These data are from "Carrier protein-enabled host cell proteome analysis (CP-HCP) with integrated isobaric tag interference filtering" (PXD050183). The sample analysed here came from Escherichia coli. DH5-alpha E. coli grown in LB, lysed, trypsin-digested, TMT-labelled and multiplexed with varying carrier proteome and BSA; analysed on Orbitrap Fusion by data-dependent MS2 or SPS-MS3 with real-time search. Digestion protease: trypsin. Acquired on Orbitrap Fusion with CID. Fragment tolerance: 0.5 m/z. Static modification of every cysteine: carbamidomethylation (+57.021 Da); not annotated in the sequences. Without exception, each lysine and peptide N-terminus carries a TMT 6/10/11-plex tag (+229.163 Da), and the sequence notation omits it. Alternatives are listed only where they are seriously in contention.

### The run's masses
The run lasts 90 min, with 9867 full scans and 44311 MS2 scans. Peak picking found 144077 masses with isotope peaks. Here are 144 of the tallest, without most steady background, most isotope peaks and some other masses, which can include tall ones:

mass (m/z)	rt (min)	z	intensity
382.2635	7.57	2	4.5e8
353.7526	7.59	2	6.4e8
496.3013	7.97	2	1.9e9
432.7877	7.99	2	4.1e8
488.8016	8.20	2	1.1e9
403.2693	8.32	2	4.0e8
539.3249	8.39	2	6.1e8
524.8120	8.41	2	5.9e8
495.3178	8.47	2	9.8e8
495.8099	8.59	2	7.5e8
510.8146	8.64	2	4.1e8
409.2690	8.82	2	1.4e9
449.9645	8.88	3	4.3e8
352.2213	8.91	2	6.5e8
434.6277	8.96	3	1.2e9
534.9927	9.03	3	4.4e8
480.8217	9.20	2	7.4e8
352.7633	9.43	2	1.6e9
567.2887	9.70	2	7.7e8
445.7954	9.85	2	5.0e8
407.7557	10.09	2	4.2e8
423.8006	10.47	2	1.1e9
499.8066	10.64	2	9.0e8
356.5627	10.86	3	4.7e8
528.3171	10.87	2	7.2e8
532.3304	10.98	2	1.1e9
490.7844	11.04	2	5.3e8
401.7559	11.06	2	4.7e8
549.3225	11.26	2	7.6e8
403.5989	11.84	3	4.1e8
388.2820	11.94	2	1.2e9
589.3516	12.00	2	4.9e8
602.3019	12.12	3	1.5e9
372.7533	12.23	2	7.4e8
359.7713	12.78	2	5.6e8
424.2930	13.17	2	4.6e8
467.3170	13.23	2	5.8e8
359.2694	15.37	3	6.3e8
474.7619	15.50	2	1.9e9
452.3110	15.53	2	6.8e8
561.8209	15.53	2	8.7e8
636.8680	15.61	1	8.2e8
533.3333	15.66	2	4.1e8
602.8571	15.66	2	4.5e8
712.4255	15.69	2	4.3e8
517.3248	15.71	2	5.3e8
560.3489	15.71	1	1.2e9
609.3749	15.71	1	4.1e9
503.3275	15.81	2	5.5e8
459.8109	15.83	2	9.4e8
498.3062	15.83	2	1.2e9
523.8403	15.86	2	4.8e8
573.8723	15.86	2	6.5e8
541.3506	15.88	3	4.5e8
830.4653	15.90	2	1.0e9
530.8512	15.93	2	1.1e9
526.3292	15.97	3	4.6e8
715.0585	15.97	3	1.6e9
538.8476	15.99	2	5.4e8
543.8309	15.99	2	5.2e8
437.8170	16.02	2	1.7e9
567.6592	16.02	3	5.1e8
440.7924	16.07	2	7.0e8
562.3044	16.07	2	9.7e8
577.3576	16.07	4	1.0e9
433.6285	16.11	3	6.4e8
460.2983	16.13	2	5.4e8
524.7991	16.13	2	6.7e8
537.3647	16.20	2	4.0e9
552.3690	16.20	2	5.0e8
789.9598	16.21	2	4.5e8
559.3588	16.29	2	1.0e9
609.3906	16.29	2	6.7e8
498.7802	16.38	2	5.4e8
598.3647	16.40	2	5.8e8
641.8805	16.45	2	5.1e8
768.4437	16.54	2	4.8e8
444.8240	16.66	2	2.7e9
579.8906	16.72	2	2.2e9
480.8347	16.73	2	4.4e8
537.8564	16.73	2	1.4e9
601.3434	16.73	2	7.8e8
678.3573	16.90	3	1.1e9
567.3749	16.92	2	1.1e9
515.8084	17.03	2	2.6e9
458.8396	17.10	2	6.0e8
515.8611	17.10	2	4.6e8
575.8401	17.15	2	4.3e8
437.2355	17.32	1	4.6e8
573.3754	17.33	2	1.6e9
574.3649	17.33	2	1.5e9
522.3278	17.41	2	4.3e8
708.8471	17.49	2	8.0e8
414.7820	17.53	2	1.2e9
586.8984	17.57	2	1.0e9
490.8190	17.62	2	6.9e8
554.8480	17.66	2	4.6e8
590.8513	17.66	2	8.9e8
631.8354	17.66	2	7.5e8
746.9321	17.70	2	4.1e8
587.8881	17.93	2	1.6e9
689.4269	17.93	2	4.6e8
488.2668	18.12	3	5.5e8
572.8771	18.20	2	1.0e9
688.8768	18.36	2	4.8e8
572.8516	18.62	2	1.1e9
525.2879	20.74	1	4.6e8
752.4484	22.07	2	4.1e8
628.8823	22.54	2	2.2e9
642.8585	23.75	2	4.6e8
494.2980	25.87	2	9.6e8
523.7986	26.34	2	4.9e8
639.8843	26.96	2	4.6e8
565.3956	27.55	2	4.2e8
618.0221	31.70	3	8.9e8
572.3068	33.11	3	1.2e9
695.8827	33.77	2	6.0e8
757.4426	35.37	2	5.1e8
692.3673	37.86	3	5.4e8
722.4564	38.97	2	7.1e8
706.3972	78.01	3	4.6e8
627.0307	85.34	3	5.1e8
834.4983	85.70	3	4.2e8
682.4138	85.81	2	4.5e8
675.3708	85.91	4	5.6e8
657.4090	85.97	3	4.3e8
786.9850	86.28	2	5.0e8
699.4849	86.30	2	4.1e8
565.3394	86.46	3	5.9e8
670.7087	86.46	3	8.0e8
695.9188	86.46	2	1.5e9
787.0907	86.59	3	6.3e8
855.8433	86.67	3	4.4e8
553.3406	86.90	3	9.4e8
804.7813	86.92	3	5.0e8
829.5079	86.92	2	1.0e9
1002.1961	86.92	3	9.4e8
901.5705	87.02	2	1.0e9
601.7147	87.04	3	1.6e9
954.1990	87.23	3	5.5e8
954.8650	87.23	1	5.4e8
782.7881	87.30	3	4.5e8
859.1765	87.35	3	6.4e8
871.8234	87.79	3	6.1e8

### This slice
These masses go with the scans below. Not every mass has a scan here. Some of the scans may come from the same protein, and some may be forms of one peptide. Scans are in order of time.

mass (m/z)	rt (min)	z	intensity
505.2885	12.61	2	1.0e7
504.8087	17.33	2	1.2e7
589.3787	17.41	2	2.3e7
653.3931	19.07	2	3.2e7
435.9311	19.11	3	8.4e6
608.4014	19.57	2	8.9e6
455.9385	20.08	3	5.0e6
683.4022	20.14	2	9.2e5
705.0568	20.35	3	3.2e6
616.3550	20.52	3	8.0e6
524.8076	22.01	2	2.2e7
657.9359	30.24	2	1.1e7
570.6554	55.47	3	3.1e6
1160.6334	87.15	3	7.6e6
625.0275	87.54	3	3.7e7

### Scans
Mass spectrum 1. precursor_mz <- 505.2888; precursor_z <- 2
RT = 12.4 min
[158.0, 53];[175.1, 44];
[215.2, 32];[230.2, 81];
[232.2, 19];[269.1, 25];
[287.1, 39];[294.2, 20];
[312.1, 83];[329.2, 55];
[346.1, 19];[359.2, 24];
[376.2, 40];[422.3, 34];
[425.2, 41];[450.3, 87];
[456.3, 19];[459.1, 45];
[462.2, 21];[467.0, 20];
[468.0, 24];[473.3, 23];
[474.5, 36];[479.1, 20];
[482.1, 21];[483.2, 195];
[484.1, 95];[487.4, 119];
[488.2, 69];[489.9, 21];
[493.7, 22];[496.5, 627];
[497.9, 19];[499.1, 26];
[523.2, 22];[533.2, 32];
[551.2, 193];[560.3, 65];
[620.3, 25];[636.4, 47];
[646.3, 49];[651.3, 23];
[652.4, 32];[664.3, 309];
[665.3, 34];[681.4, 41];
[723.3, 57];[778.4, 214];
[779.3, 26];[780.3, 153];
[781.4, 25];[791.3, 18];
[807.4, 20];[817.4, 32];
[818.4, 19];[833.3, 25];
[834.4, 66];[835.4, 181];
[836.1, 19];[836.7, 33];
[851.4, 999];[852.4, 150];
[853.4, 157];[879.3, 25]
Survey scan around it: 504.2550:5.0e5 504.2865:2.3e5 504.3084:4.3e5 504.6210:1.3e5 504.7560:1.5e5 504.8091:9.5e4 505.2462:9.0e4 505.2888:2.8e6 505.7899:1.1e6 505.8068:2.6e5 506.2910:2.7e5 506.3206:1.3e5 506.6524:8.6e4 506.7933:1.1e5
Ion assignments:
m/z 175.1: y1 +R
m/z 232.2: y2 +G
m/z 346.1: y3 +N
m/z 459.1: y4 +L
m/z 230.2: y4²⁺
m/z 560.3: y5 +T
m/z 723.3: y6 +Y
m/z 287.1: b1 +G
m/z 450.3: b2 +Y
m/z 551.2: b3 +T
m/z 664.3: b4 +L
m/z 778.4: b5 +N
m/z 835.4: b6 +G
m/z 158.0: y1-NH3
m/z 329.2: y3-NH3
m/z 533.2: b3-H2O
m/z 646.3: b4-H2O
m/z 817.4: b6-H2O
m/z 422.3: a2
m/z 523.2: a3
m/z 636.4: a4
m/z 807.4: a6
m/z 496.5: p-H2O²⁺
m/z 665.3: b4 isotope
m/z 779.3: b5 isotope
Putative IDs:
- GYTLNGR (99%)

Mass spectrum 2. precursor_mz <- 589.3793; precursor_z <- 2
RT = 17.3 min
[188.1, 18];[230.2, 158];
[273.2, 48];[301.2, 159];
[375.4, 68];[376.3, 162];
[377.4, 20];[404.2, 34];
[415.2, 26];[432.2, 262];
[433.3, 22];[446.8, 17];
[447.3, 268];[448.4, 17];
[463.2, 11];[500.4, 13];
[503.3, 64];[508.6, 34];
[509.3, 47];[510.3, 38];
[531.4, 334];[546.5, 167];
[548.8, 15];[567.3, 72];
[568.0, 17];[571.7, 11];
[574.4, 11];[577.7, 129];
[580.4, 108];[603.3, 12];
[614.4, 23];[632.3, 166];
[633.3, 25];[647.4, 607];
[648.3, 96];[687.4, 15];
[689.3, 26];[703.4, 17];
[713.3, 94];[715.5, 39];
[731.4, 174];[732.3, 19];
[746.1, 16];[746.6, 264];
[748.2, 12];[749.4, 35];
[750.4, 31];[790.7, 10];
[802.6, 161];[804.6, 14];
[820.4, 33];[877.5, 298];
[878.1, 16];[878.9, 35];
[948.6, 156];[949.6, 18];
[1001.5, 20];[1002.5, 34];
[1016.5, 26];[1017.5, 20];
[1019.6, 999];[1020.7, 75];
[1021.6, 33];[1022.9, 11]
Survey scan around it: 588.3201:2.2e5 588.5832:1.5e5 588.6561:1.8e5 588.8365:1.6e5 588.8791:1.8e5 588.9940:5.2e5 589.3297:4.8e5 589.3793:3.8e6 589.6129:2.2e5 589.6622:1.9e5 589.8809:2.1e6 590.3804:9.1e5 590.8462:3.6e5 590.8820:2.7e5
Ion assignments:
m/z 376.3: y1 +K
m/z 447.3: y2 +A
m/z 546.5: y3 +V
m/z 647.4: y4 +T
m/z 746.6: y5 +V
m/z 877.5: y6 +M
m/z 301.2: b1 +A
m/z 432.2: b2 +M
m/z 531.4: b3 +V
m/z 632.3: b4 +T
m/z 731.4: b5 +V
m/z 802.6: b6 +A
m/z 614.4: b4-H2O
m/z 713.3: b5-H2O
m/z 273.2: a1
m/z 404.2: a2
m/z 503.3: a3
m/z 580.4: p-H2O²⁺
m/z 377.4: y1 isotope
m/z 433.3: b2 isotope
m/z 448.4: y2 isotope
m/z 633.3: b4 isotope
m/z 648.3: y4 isotope
m/z 732.3: b5 isotope
Putative IDs:
- AMVTVAK (99%)

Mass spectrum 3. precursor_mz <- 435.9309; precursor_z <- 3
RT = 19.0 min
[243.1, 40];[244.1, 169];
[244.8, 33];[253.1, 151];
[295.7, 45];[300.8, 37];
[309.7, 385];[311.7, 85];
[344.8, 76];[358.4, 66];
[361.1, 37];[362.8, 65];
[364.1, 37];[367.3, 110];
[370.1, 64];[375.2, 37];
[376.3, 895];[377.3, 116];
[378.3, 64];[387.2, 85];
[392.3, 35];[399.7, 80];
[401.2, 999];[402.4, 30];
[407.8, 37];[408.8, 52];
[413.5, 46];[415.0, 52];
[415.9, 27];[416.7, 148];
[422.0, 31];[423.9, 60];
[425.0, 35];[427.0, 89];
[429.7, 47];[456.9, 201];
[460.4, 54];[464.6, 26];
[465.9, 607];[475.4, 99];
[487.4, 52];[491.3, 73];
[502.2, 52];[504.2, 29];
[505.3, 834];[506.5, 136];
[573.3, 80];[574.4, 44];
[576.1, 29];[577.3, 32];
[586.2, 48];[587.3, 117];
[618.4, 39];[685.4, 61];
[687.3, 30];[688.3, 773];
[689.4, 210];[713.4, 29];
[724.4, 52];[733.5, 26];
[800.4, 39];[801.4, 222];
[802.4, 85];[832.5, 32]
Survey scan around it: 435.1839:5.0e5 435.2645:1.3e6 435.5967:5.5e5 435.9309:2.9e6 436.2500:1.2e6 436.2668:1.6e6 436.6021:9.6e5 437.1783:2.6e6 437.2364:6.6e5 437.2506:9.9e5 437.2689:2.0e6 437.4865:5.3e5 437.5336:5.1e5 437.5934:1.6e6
Ion assignments:
m/z 376.3: y1 +K
m/z 505.3: y2 +E
m/z 253.1: y2²⁺
m/z 618.4: y3 +I
m/z 309.7: y3²⁺
m/z 733.5: y4 +D
m/z 367.3: y4²⁺
m/z 423.9: y5²⁺ +L
m/z 573.3: b3 +TEL
m/z 688.3: b4 +D
m/z 801.4: b5 +I
m/z 401.2: b5²⁺
m/z 465.9: b6²⁺ +E
m/z 456.9: b6-H2O²⁺
m/z 377.3: y1 isotope
m/z 689.4: b4 isotope
m/z 802.4: b5 isotope
Putative IDs:
- TELDIEK (99%)

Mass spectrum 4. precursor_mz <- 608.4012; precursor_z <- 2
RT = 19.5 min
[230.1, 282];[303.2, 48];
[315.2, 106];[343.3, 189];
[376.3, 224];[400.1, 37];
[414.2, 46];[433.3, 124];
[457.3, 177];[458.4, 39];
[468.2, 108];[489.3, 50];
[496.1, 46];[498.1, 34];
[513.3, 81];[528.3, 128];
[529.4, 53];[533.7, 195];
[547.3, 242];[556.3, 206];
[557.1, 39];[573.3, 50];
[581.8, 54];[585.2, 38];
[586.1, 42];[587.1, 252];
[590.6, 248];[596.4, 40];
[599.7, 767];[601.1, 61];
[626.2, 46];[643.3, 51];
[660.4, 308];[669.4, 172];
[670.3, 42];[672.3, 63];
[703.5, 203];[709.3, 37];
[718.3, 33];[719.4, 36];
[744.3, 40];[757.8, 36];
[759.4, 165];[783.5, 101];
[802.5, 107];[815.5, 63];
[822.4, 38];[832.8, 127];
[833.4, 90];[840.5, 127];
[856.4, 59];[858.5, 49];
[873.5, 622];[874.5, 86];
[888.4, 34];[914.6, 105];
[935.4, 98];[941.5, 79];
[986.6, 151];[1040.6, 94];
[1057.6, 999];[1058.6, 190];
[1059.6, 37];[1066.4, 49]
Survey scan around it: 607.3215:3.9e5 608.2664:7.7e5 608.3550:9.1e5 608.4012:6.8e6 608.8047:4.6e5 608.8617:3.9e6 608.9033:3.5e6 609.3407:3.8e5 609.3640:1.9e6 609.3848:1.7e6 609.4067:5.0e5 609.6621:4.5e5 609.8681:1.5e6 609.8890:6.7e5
Ion assignments:
m/z 376.3: y1 +K
m/z 433.3: y2 +G
m/z 547.3: y3 +N
m/z 660.4: y4 +I
m/z 759.4: y5 +V
m/z 873.5: y6 +N
m/z 343.3: b1 +I
m/z 457.3: b2 +N
m/z 556.3: b3 +V
m/z 669.4: b4 +I
m/z 783.5: b5 +N
m/z 840.5: b6 +G
m/z 643.3: y4-NH3
m/z 856.4: y6-NH3
m/z 822.4: b6-H2O
m/z 315.2: a1
m/z 528.3: a3
m/z 599.7: p-H2O²⁺
m/z 458.4: b2 isotope
m/z 557.1: b3 isotope
m/z 670.3: b4 isotope
m/z 874.5: y6 isotope
Putative IDs:
- INVINGK (99%)

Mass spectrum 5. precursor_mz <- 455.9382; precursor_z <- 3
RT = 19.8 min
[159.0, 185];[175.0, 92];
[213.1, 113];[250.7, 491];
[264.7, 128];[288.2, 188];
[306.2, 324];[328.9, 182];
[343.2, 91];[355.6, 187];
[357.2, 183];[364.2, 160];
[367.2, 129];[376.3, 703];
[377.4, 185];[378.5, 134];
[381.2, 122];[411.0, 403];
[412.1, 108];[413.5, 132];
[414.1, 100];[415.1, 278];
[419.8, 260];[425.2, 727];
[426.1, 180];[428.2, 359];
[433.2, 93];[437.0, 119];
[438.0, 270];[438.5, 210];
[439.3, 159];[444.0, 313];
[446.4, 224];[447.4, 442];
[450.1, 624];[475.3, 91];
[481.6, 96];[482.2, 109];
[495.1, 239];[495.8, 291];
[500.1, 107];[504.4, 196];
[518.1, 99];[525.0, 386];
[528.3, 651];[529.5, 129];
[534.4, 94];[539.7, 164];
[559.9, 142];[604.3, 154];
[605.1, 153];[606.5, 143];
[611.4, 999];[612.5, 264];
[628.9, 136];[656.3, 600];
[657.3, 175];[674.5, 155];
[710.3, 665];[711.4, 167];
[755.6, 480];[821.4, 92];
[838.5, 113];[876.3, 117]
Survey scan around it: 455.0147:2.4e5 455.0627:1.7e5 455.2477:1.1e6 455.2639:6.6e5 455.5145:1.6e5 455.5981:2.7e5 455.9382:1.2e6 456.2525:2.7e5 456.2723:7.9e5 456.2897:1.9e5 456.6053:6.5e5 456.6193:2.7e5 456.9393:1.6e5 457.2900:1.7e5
Ion assignments:
m/z 175.0: y1 +R
m/z 288.2: y2 +L
m/z 425.2: y3 +H
m/z 213.1: y3²⁺
m/z 611.4: y4 +W
m/z 306.2: y4²⁺
m/z 710.3: y5 +V
m/z 355.6: y5²⁺
m/z 838.5: y6 +Q
m/z 419.8: y6²⁺
m/z 415.1: b2 +QG
m/z 528.3: b3 +I
m/z 656.3: b4 +Q
m/z 328.9: b4²⁺
m/z 755.6: b5 +V
m/z 539.7: b7²⁺ +WH
m/z 821.4: y6-NH3
m/z 450.1: p-H2O³⁺
m/z 159.0: immonium W
m/z 426.1: y3 isotope
m/z 612.5: y4 isotope
m/z 657.3: b4 isotope
m/z 711.4: y5 isotope
Putative IDs:
- QGIQVWHLR (99%)

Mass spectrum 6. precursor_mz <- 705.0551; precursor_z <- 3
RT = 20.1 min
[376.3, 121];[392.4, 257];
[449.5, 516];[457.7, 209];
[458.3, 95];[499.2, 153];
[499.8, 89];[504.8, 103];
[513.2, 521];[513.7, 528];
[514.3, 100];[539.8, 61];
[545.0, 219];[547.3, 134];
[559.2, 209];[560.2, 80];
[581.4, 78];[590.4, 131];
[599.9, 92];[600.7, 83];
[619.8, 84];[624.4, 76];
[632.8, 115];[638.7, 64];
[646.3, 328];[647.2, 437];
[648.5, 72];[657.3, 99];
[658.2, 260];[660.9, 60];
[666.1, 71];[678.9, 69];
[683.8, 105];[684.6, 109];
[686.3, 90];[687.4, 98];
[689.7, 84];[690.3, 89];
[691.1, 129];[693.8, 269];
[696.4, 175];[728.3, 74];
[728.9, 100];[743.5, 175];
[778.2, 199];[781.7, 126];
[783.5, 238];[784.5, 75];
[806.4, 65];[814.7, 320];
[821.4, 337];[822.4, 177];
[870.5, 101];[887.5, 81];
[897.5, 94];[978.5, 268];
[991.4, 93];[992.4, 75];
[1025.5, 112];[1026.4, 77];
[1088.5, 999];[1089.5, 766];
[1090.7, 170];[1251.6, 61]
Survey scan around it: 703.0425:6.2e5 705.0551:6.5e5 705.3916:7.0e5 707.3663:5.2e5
Ion assignments:
m/z 559.2: y5
m/z 658.2: y6 +V
m/z 821.4: y7 +Y
m/z 991.4: y9 +GL
m/z 1088.5: y10 +P
m/z 545.0: y10²⁺
m/z 666.1: y12²⁺ +NQ
m/z 547.3: b3 +FVA
m/z 646.3: b4 +V
m/z 783.5: b5 +H
m/z 392.4: b5²⁺
m/z 897.5: b6 +N
m/z 449.5: b6²⁺
m/z 1025.5: b7 +Q
m/z 513.7: b7²⁺
m/z 590.4: b9²⁺ +PG
m/z 647.2: b10²⁺ +L
m/z 728.9: b11²⁺ +Y
m/z 778.2: b12²⁺ +V
m/z 806.4: b13²⁺ +G
m/z 870.5: b14²⁺ +Q
m/z 458.3: b2-H2O
m/z 581.4: b9-H2O²⁺
m/z 560.2: y5 isotope
m/z 784.5: b5 isotope
m/z 822.4: y7 isotope
m/z 992.4: y9 isotope
m/z 1026.4: b7 isotope
m/z 1089.5: y10 isotope
Putative IDs:
- FVAVHNQPGLYVGQQAR (99%)

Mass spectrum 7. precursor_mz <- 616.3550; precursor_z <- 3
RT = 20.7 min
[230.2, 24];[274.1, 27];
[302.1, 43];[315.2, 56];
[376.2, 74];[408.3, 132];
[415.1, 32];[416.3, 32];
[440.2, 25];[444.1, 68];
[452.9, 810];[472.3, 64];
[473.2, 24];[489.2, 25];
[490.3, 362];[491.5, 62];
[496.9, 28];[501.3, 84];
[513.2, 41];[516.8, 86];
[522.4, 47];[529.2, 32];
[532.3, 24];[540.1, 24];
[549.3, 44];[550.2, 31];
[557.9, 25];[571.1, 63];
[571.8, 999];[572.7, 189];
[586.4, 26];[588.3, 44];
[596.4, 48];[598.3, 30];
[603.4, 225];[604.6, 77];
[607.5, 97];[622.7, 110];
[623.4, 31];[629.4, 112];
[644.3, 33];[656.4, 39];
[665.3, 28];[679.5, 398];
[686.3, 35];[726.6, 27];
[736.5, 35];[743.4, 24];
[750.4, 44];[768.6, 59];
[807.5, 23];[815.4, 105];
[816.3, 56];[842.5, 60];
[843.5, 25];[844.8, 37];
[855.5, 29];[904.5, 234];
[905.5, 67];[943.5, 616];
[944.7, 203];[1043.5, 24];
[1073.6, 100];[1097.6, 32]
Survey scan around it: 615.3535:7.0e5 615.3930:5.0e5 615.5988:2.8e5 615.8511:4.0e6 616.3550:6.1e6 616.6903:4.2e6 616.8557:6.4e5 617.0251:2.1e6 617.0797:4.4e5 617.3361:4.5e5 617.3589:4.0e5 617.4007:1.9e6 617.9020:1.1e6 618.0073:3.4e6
Ion assignments:
m/z 376.2: y1 +K
m/z 490.3: y2 +N
m/z 603.4: y3 +I
m/z 750.4: y4 +F
m/z 807.5: y5 +G
m/z 904.5: y6 +P
m/z 452.9: y6²⁺
m/z 516.8: y7²⁺ +Q
m/z 501.3: b3 +GTI
m/z 629.4: b4 +Q
m/z 686.3: b5 +G
m/z 815.4: b6 +E
m/z 408.3: b6²⁺
m/z 943.5: b7 +Q
m/z 1097.6: b9 +PG
m/z 549.3: b9²⁺
m/z 622.7: b10²⁺ +F
m/z 679.5: b11²⁺ +I
m/z 736.5: b12²⁺ +N
m/z 586.4: y3-NH3
m/z 491.5: y2 isotope
m/z 816.3: b6 isotope
m/z 905.5: y6 isotope
m/z 944.7: b7 isotope
Putative IDs:
- GTIQGEQPGFINK (99%)

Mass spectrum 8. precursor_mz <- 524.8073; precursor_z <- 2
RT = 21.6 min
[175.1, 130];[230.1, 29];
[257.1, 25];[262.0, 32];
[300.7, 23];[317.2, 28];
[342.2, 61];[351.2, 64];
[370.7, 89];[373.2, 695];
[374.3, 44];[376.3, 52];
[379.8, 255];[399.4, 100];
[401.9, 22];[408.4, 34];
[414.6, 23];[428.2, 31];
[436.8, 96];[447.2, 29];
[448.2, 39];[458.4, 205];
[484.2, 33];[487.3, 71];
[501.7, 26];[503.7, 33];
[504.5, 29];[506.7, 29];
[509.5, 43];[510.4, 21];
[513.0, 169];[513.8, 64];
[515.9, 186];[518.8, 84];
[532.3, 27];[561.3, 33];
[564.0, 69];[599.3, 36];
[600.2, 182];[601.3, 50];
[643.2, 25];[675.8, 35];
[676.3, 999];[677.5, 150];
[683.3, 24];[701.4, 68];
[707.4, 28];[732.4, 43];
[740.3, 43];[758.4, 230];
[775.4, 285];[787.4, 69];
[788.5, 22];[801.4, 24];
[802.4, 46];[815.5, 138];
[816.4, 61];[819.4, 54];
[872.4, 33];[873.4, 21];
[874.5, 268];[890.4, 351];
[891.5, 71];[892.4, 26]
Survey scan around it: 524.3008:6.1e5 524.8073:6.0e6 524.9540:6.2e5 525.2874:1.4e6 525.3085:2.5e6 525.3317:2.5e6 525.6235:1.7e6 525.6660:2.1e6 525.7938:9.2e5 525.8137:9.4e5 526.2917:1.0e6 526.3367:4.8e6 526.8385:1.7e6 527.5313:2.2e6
Ion assignments:
m/z 175.1: y1 +R
m/z 373.2: y3 +VV
m/z 732.4: y6 +MLD
m/z 317.2: b1 +S
m/z 448.2: b2 +M
m/z 561.3: b3 +L
m/z 676.3: b4 +D
m/z 775.4: b5 +V
m/z 874.5: b6 +V
m/z 758.4: b5-NH3
m/z 515.9: p-H2O²⁺
m/z 374.3: y3 isotope
Putative IDs:
- SMLDVVR (95%)

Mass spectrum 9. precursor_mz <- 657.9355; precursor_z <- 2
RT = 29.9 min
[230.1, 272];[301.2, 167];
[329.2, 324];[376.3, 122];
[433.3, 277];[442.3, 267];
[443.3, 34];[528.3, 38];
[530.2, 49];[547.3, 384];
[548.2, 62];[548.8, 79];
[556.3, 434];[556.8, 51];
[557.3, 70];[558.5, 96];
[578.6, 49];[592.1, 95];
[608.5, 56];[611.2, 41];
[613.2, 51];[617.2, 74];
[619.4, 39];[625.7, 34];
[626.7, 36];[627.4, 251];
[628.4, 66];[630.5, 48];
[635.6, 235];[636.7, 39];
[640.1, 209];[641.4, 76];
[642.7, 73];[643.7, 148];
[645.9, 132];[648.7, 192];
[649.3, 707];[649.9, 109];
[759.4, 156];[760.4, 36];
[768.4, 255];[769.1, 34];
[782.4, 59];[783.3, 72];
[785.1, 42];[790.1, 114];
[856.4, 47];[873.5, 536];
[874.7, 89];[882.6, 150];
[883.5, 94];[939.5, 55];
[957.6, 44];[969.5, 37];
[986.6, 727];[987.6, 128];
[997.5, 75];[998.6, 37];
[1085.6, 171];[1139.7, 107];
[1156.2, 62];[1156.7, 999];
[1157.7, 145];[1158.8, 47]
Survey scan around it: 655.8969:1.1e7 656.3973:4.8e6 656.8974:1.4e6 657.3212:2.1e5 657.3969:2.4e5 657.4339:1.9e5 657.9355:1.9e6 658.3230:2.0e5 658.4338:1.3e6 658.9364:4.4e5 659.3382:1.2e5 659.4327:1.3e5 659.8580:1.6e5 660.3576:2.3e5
Compared with scan 4, this peptide measures about 99.07 Da heavier. The peaks in common include scan 4's y1, y2, y3, y5 and y6. Moved by the same mass: scan 4's b1 to 442.3 (b2 here), b2 to 556.3 (b3 here), b4 to 768.4 (b5 here), b5 to 882.6 (b6 here), b6 to 939.5 (b7 here).
Ion assignments:
m/z 376.3: y1 +K
m/z 433.3: y2 +G
m/z 547.3: y3 +N
m/z 759.4: y5 +VI
m/z 873.5: y6 +N
m/z 986.6: y7 +I
m/z 329.2: b1 +V
m/z 442.3: b2 +I
m/z 556.3: b3 +N
m/z 768.4: b5 +VI
m/z 882.6: b6 +N
m/z 939.5: b7 +G
m/z 856.4: y6-NH3
m/z 301.2: a1
m/z 528.3: a3
m/z 627.4: a4
m/z 649.3: p-H2O²⁺
m/z 443.3: b2 isotope
m/z 548.2: y3 isotope
m/z 760.4: y5 isotope
m/z 874.7: y6 isotope
m/z 883.5: b6 isotope
m/z 987.6: y7 isotope
Putative IDs:
- VINVINGK (98%)

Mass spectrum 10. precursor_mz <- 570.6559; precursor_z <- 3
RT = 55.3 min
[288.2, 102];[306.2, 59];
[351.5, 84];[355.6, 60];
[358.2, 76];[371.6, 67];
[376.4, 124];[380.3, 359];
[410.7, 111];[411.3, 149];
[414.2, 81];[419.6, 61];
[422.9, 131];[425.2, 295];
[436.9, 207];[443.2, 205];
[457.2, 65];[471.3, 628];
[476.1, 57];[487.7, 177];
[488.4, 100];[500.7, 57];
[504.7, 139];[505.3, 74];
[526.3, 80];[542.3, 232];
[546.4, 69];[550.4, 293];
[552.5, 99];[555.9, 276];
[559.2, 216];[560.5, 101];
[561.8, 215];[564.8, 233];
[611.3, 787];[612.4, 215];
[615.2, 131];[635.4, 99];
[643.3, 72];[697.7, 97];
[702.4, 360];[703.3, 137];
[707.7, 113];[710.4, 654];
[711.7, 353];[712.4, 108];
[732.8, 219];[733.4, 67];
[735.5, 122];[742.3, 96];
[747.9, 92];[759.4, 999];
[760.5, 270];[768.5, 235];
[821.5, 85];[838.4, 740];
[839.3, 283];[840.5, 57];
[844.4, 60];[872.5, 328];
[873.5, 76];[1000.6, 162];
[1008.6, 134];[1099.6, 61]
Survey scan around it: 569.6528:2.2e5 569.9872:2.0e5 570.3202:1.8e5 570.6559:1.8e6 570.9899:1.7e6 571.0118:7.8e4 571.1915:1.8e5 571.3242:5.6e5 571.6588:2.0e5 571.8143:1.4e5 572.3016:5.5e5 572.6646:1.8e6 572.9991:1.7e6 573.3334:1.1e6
Against scan 5, this peptide measures about 344.15 Da heavier. Shared peaks include that scan's y2, y3, y4, y4²⁺, y5, y5²⁺, y6 and y6²⁺. Shifted by that mass, divided by the ion's charge: that scan's b2 to 759.4 (b5 here), b3 to 872.5 (b6 here), b4 to 1000.6 (b7 here), b4²⁺ to 500.7 (b7²⁺ here), b5 to 1099.6 (b8 here).
Ion assignments:
m/z 288.2: y2 +LR
m/z 425.2: y3 +H
m/z 611.3: y4 +W
m/z 306.2: y4²⁺
m/z 710.4: y5 +V
m/z 355.6: y5²⁺
m/z 838.4: y6 +Q
m/z 419.6: y6²⁺
m/z 1008.6: y8 +GI
m/z 504.7: y8²⁺
m/z 443.2: b2 +VN
m/z 702.4: b4 +MQ
m/z 759.4: b5 +G
m/z 872.5: b6 +I
m/z 436.9: b6²⁺
m/z 1000.6: b7 +Q
m/z 500.7: b7²⁺
m/z 1099.6: b8 +V
m/z 550.4: b8²⁺
m/z 643.3: b9²⁺ +W
m/z 711.7: b10²⁺ +H
m/z 768.5: b11²⁺ +L
m/z 546.4: a3
m/z 564.8: p-H2O³⁺
m/z 612.4: y4 isotope
m/z 703.3: b4 isotope
m/z 760.5: b5 isotope
m/z 839.3: y6 isotope
m/z 873.5: b6 isotope
Putative IDs:
- VNMQGIQVWHLR (99%)

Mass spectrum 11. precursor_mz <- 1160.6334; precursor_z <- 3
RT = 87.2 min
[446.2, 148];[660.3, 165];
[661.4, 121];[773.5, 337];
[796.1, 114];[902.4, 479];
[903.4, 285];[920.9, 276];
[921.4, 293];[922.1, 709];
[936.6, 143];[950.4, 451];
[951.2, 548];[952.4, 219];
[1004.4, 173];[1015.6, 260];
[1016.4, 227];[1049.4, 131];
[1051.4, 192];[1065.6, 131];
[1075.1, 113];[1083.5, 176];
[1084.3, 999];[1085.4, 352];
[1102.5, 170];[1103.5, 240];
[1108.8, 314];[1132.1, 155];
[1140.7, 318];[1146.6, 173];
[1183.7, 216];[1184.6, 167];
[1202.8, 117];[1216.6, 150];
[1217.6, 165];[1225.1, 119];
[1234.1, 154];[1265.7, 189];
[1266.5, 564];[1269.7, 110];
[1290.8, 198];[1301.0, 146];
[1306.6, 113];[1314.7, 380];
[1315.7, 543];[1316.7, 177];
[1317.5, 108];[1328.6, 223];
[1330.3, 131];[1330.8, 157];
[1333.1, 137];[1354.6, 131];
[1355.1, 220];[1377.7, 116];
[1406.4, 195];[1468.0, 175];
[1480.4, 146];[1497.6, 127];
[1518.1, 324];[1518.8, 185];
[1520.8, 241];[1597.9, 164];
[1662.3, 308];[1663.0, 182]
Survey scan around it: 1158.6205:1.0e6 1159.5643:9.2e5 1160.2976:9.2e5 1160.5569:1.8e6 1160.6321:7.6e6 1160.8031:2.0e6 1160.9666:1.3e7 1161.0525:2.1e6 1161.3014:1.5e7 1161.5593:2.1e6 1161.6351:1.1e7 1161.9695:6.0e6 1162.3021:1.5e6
Ion assignments:
m/z 950.4: y8
m/z 796.1: y12²⁺
m/z 921.4: y14²⁺ +SY
m/z 1083.5: y17²⁺ +PLD
m/z 1354.6: y22²⁺
m/z 1518.1: y25²⁺ +TLL
m/z 446.2: b2 +TD
m/z 660.3: b4 +TL
m/z 773.5: b5 +L
m/z 902.4: b6 +E
m/z 1015.6: b7 +I
m/z 1102.5: b8 +S
m/z 1314.7: b10 +VL
m/z 1265.7: b19²⁺
m/z 1183.7: b9-H2O
m/z 936.6: b15-H2O²⁺
m/z 1377.7: b21-H2O²⁺
m/z 903.4: b6 isotope
m/z 1184.6: b9-H2O isotope
Putative IDs:
- TDTLLEISVLPLDSYAKPDIEANYQGR (90%)

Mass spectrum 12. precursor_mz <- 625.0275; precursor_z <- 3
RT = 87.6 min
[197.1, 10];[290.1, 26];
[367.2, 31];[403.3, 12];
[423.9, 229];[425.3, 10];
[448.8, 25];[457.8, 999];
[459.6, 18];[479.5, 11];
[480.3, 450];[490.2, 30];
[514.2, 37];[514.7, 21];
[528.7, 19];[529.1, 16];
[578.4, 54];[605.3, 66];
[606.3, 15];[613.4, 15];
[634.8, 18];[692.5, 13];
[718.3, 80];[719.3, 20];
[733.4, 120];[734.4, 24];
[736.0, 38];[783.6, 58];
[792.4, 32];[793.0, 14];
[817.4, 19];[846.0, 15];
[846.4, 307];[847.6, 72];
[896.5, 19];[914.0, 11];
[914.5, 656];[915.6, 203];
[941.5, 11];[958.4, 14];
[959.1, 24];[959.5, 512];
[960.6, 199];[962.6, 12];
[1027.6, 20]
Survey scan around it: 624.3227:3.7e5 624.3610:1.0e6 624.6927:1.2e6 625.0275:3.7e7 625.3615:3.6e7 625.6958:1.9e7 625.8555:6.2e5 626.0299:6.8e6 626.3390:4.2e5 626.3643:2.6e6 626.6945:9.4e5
Ion assignments:
m/z 290.1: y2 +DR
m/z 490.2: y4 +SL
m/z 605.3: y5 +D
m/z 718.3: y6 +I
m/z 817.4: y7 +V
m/z 914.5: y8 +P
m/z 457.8: y8²⁺
m/z 1027.6: y9 +L
m/z 514.2: y9²⁺
m/z 733.4: b4
m/z 367.2: b4²⁺
m/z 846.4: b5 +L
m/z 423.9: b5²⁺
m/z 959.5: b6 +L
m/z 480.3: b6²⁺
m/z 578.4: b8²⁺ +PV
m/z 736.0: b11²⁺ +IDS
m/z 792.4: b12²⁺ +L
m/z 448.8: y8-H2O²⁺
m/z 783.6: b12-H2O²⁺
m/z 606.3: y5 isotope
m/z 719.3: y6 isotope
m/z 734.4: b4 isotope
m/z 847.6: b5 isotope
m/z 915.6: y8 isotope
m/z 960.6: b6 isotope
Putative IDs:
- FINELLPVIDSLDR (99%)

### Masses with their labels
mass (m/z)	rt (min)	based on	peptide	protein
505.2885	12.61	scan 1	GYTLNGR	grpE
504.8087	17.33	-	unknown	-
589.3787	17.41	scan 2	AMVTVAK	grpE
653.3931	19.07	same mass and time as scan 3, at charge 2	TELDIEK	grpE
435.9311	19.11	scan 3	TELDIEK	grpE
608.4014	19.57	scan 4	INVINGK	slp
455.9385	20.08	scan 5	QGIQVWHLR	slp
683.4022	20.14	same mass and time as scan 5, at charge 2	QGIQVWHLR	slp
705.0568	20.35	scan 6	FVAVHNQPGLYVGQQAR	slp
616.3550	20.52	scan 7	GTIQGEQPGFINK	slp
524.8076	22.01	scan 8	SMLDVVR	grpE
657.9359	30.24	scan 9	VINVINGK	slp
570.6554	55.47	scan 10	VNMQGIQVWHLR	slp
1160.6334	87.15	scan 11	TDTLLEISVLPLDSYAKPDIEANYQGR	slp
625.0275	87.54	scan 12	FINELLPVIDSLDR	grpE

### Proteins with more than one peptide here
- Scans 1, 2, 3, 8 and 12: 5 peptides of Protein GrpE (grpE, P09372). These scans cover residues 76-82, 91-104, 129-135, 177-183 and 188-194 of its 197 residues.
- Scans 4, 5, 6, 7, 9, 10 and 11: 7 peptides of Outer membrane protein Slp (slp, P37194). These scans cover residues 38-54, 59-93, 116-128 and 136-147 of its 188 residues.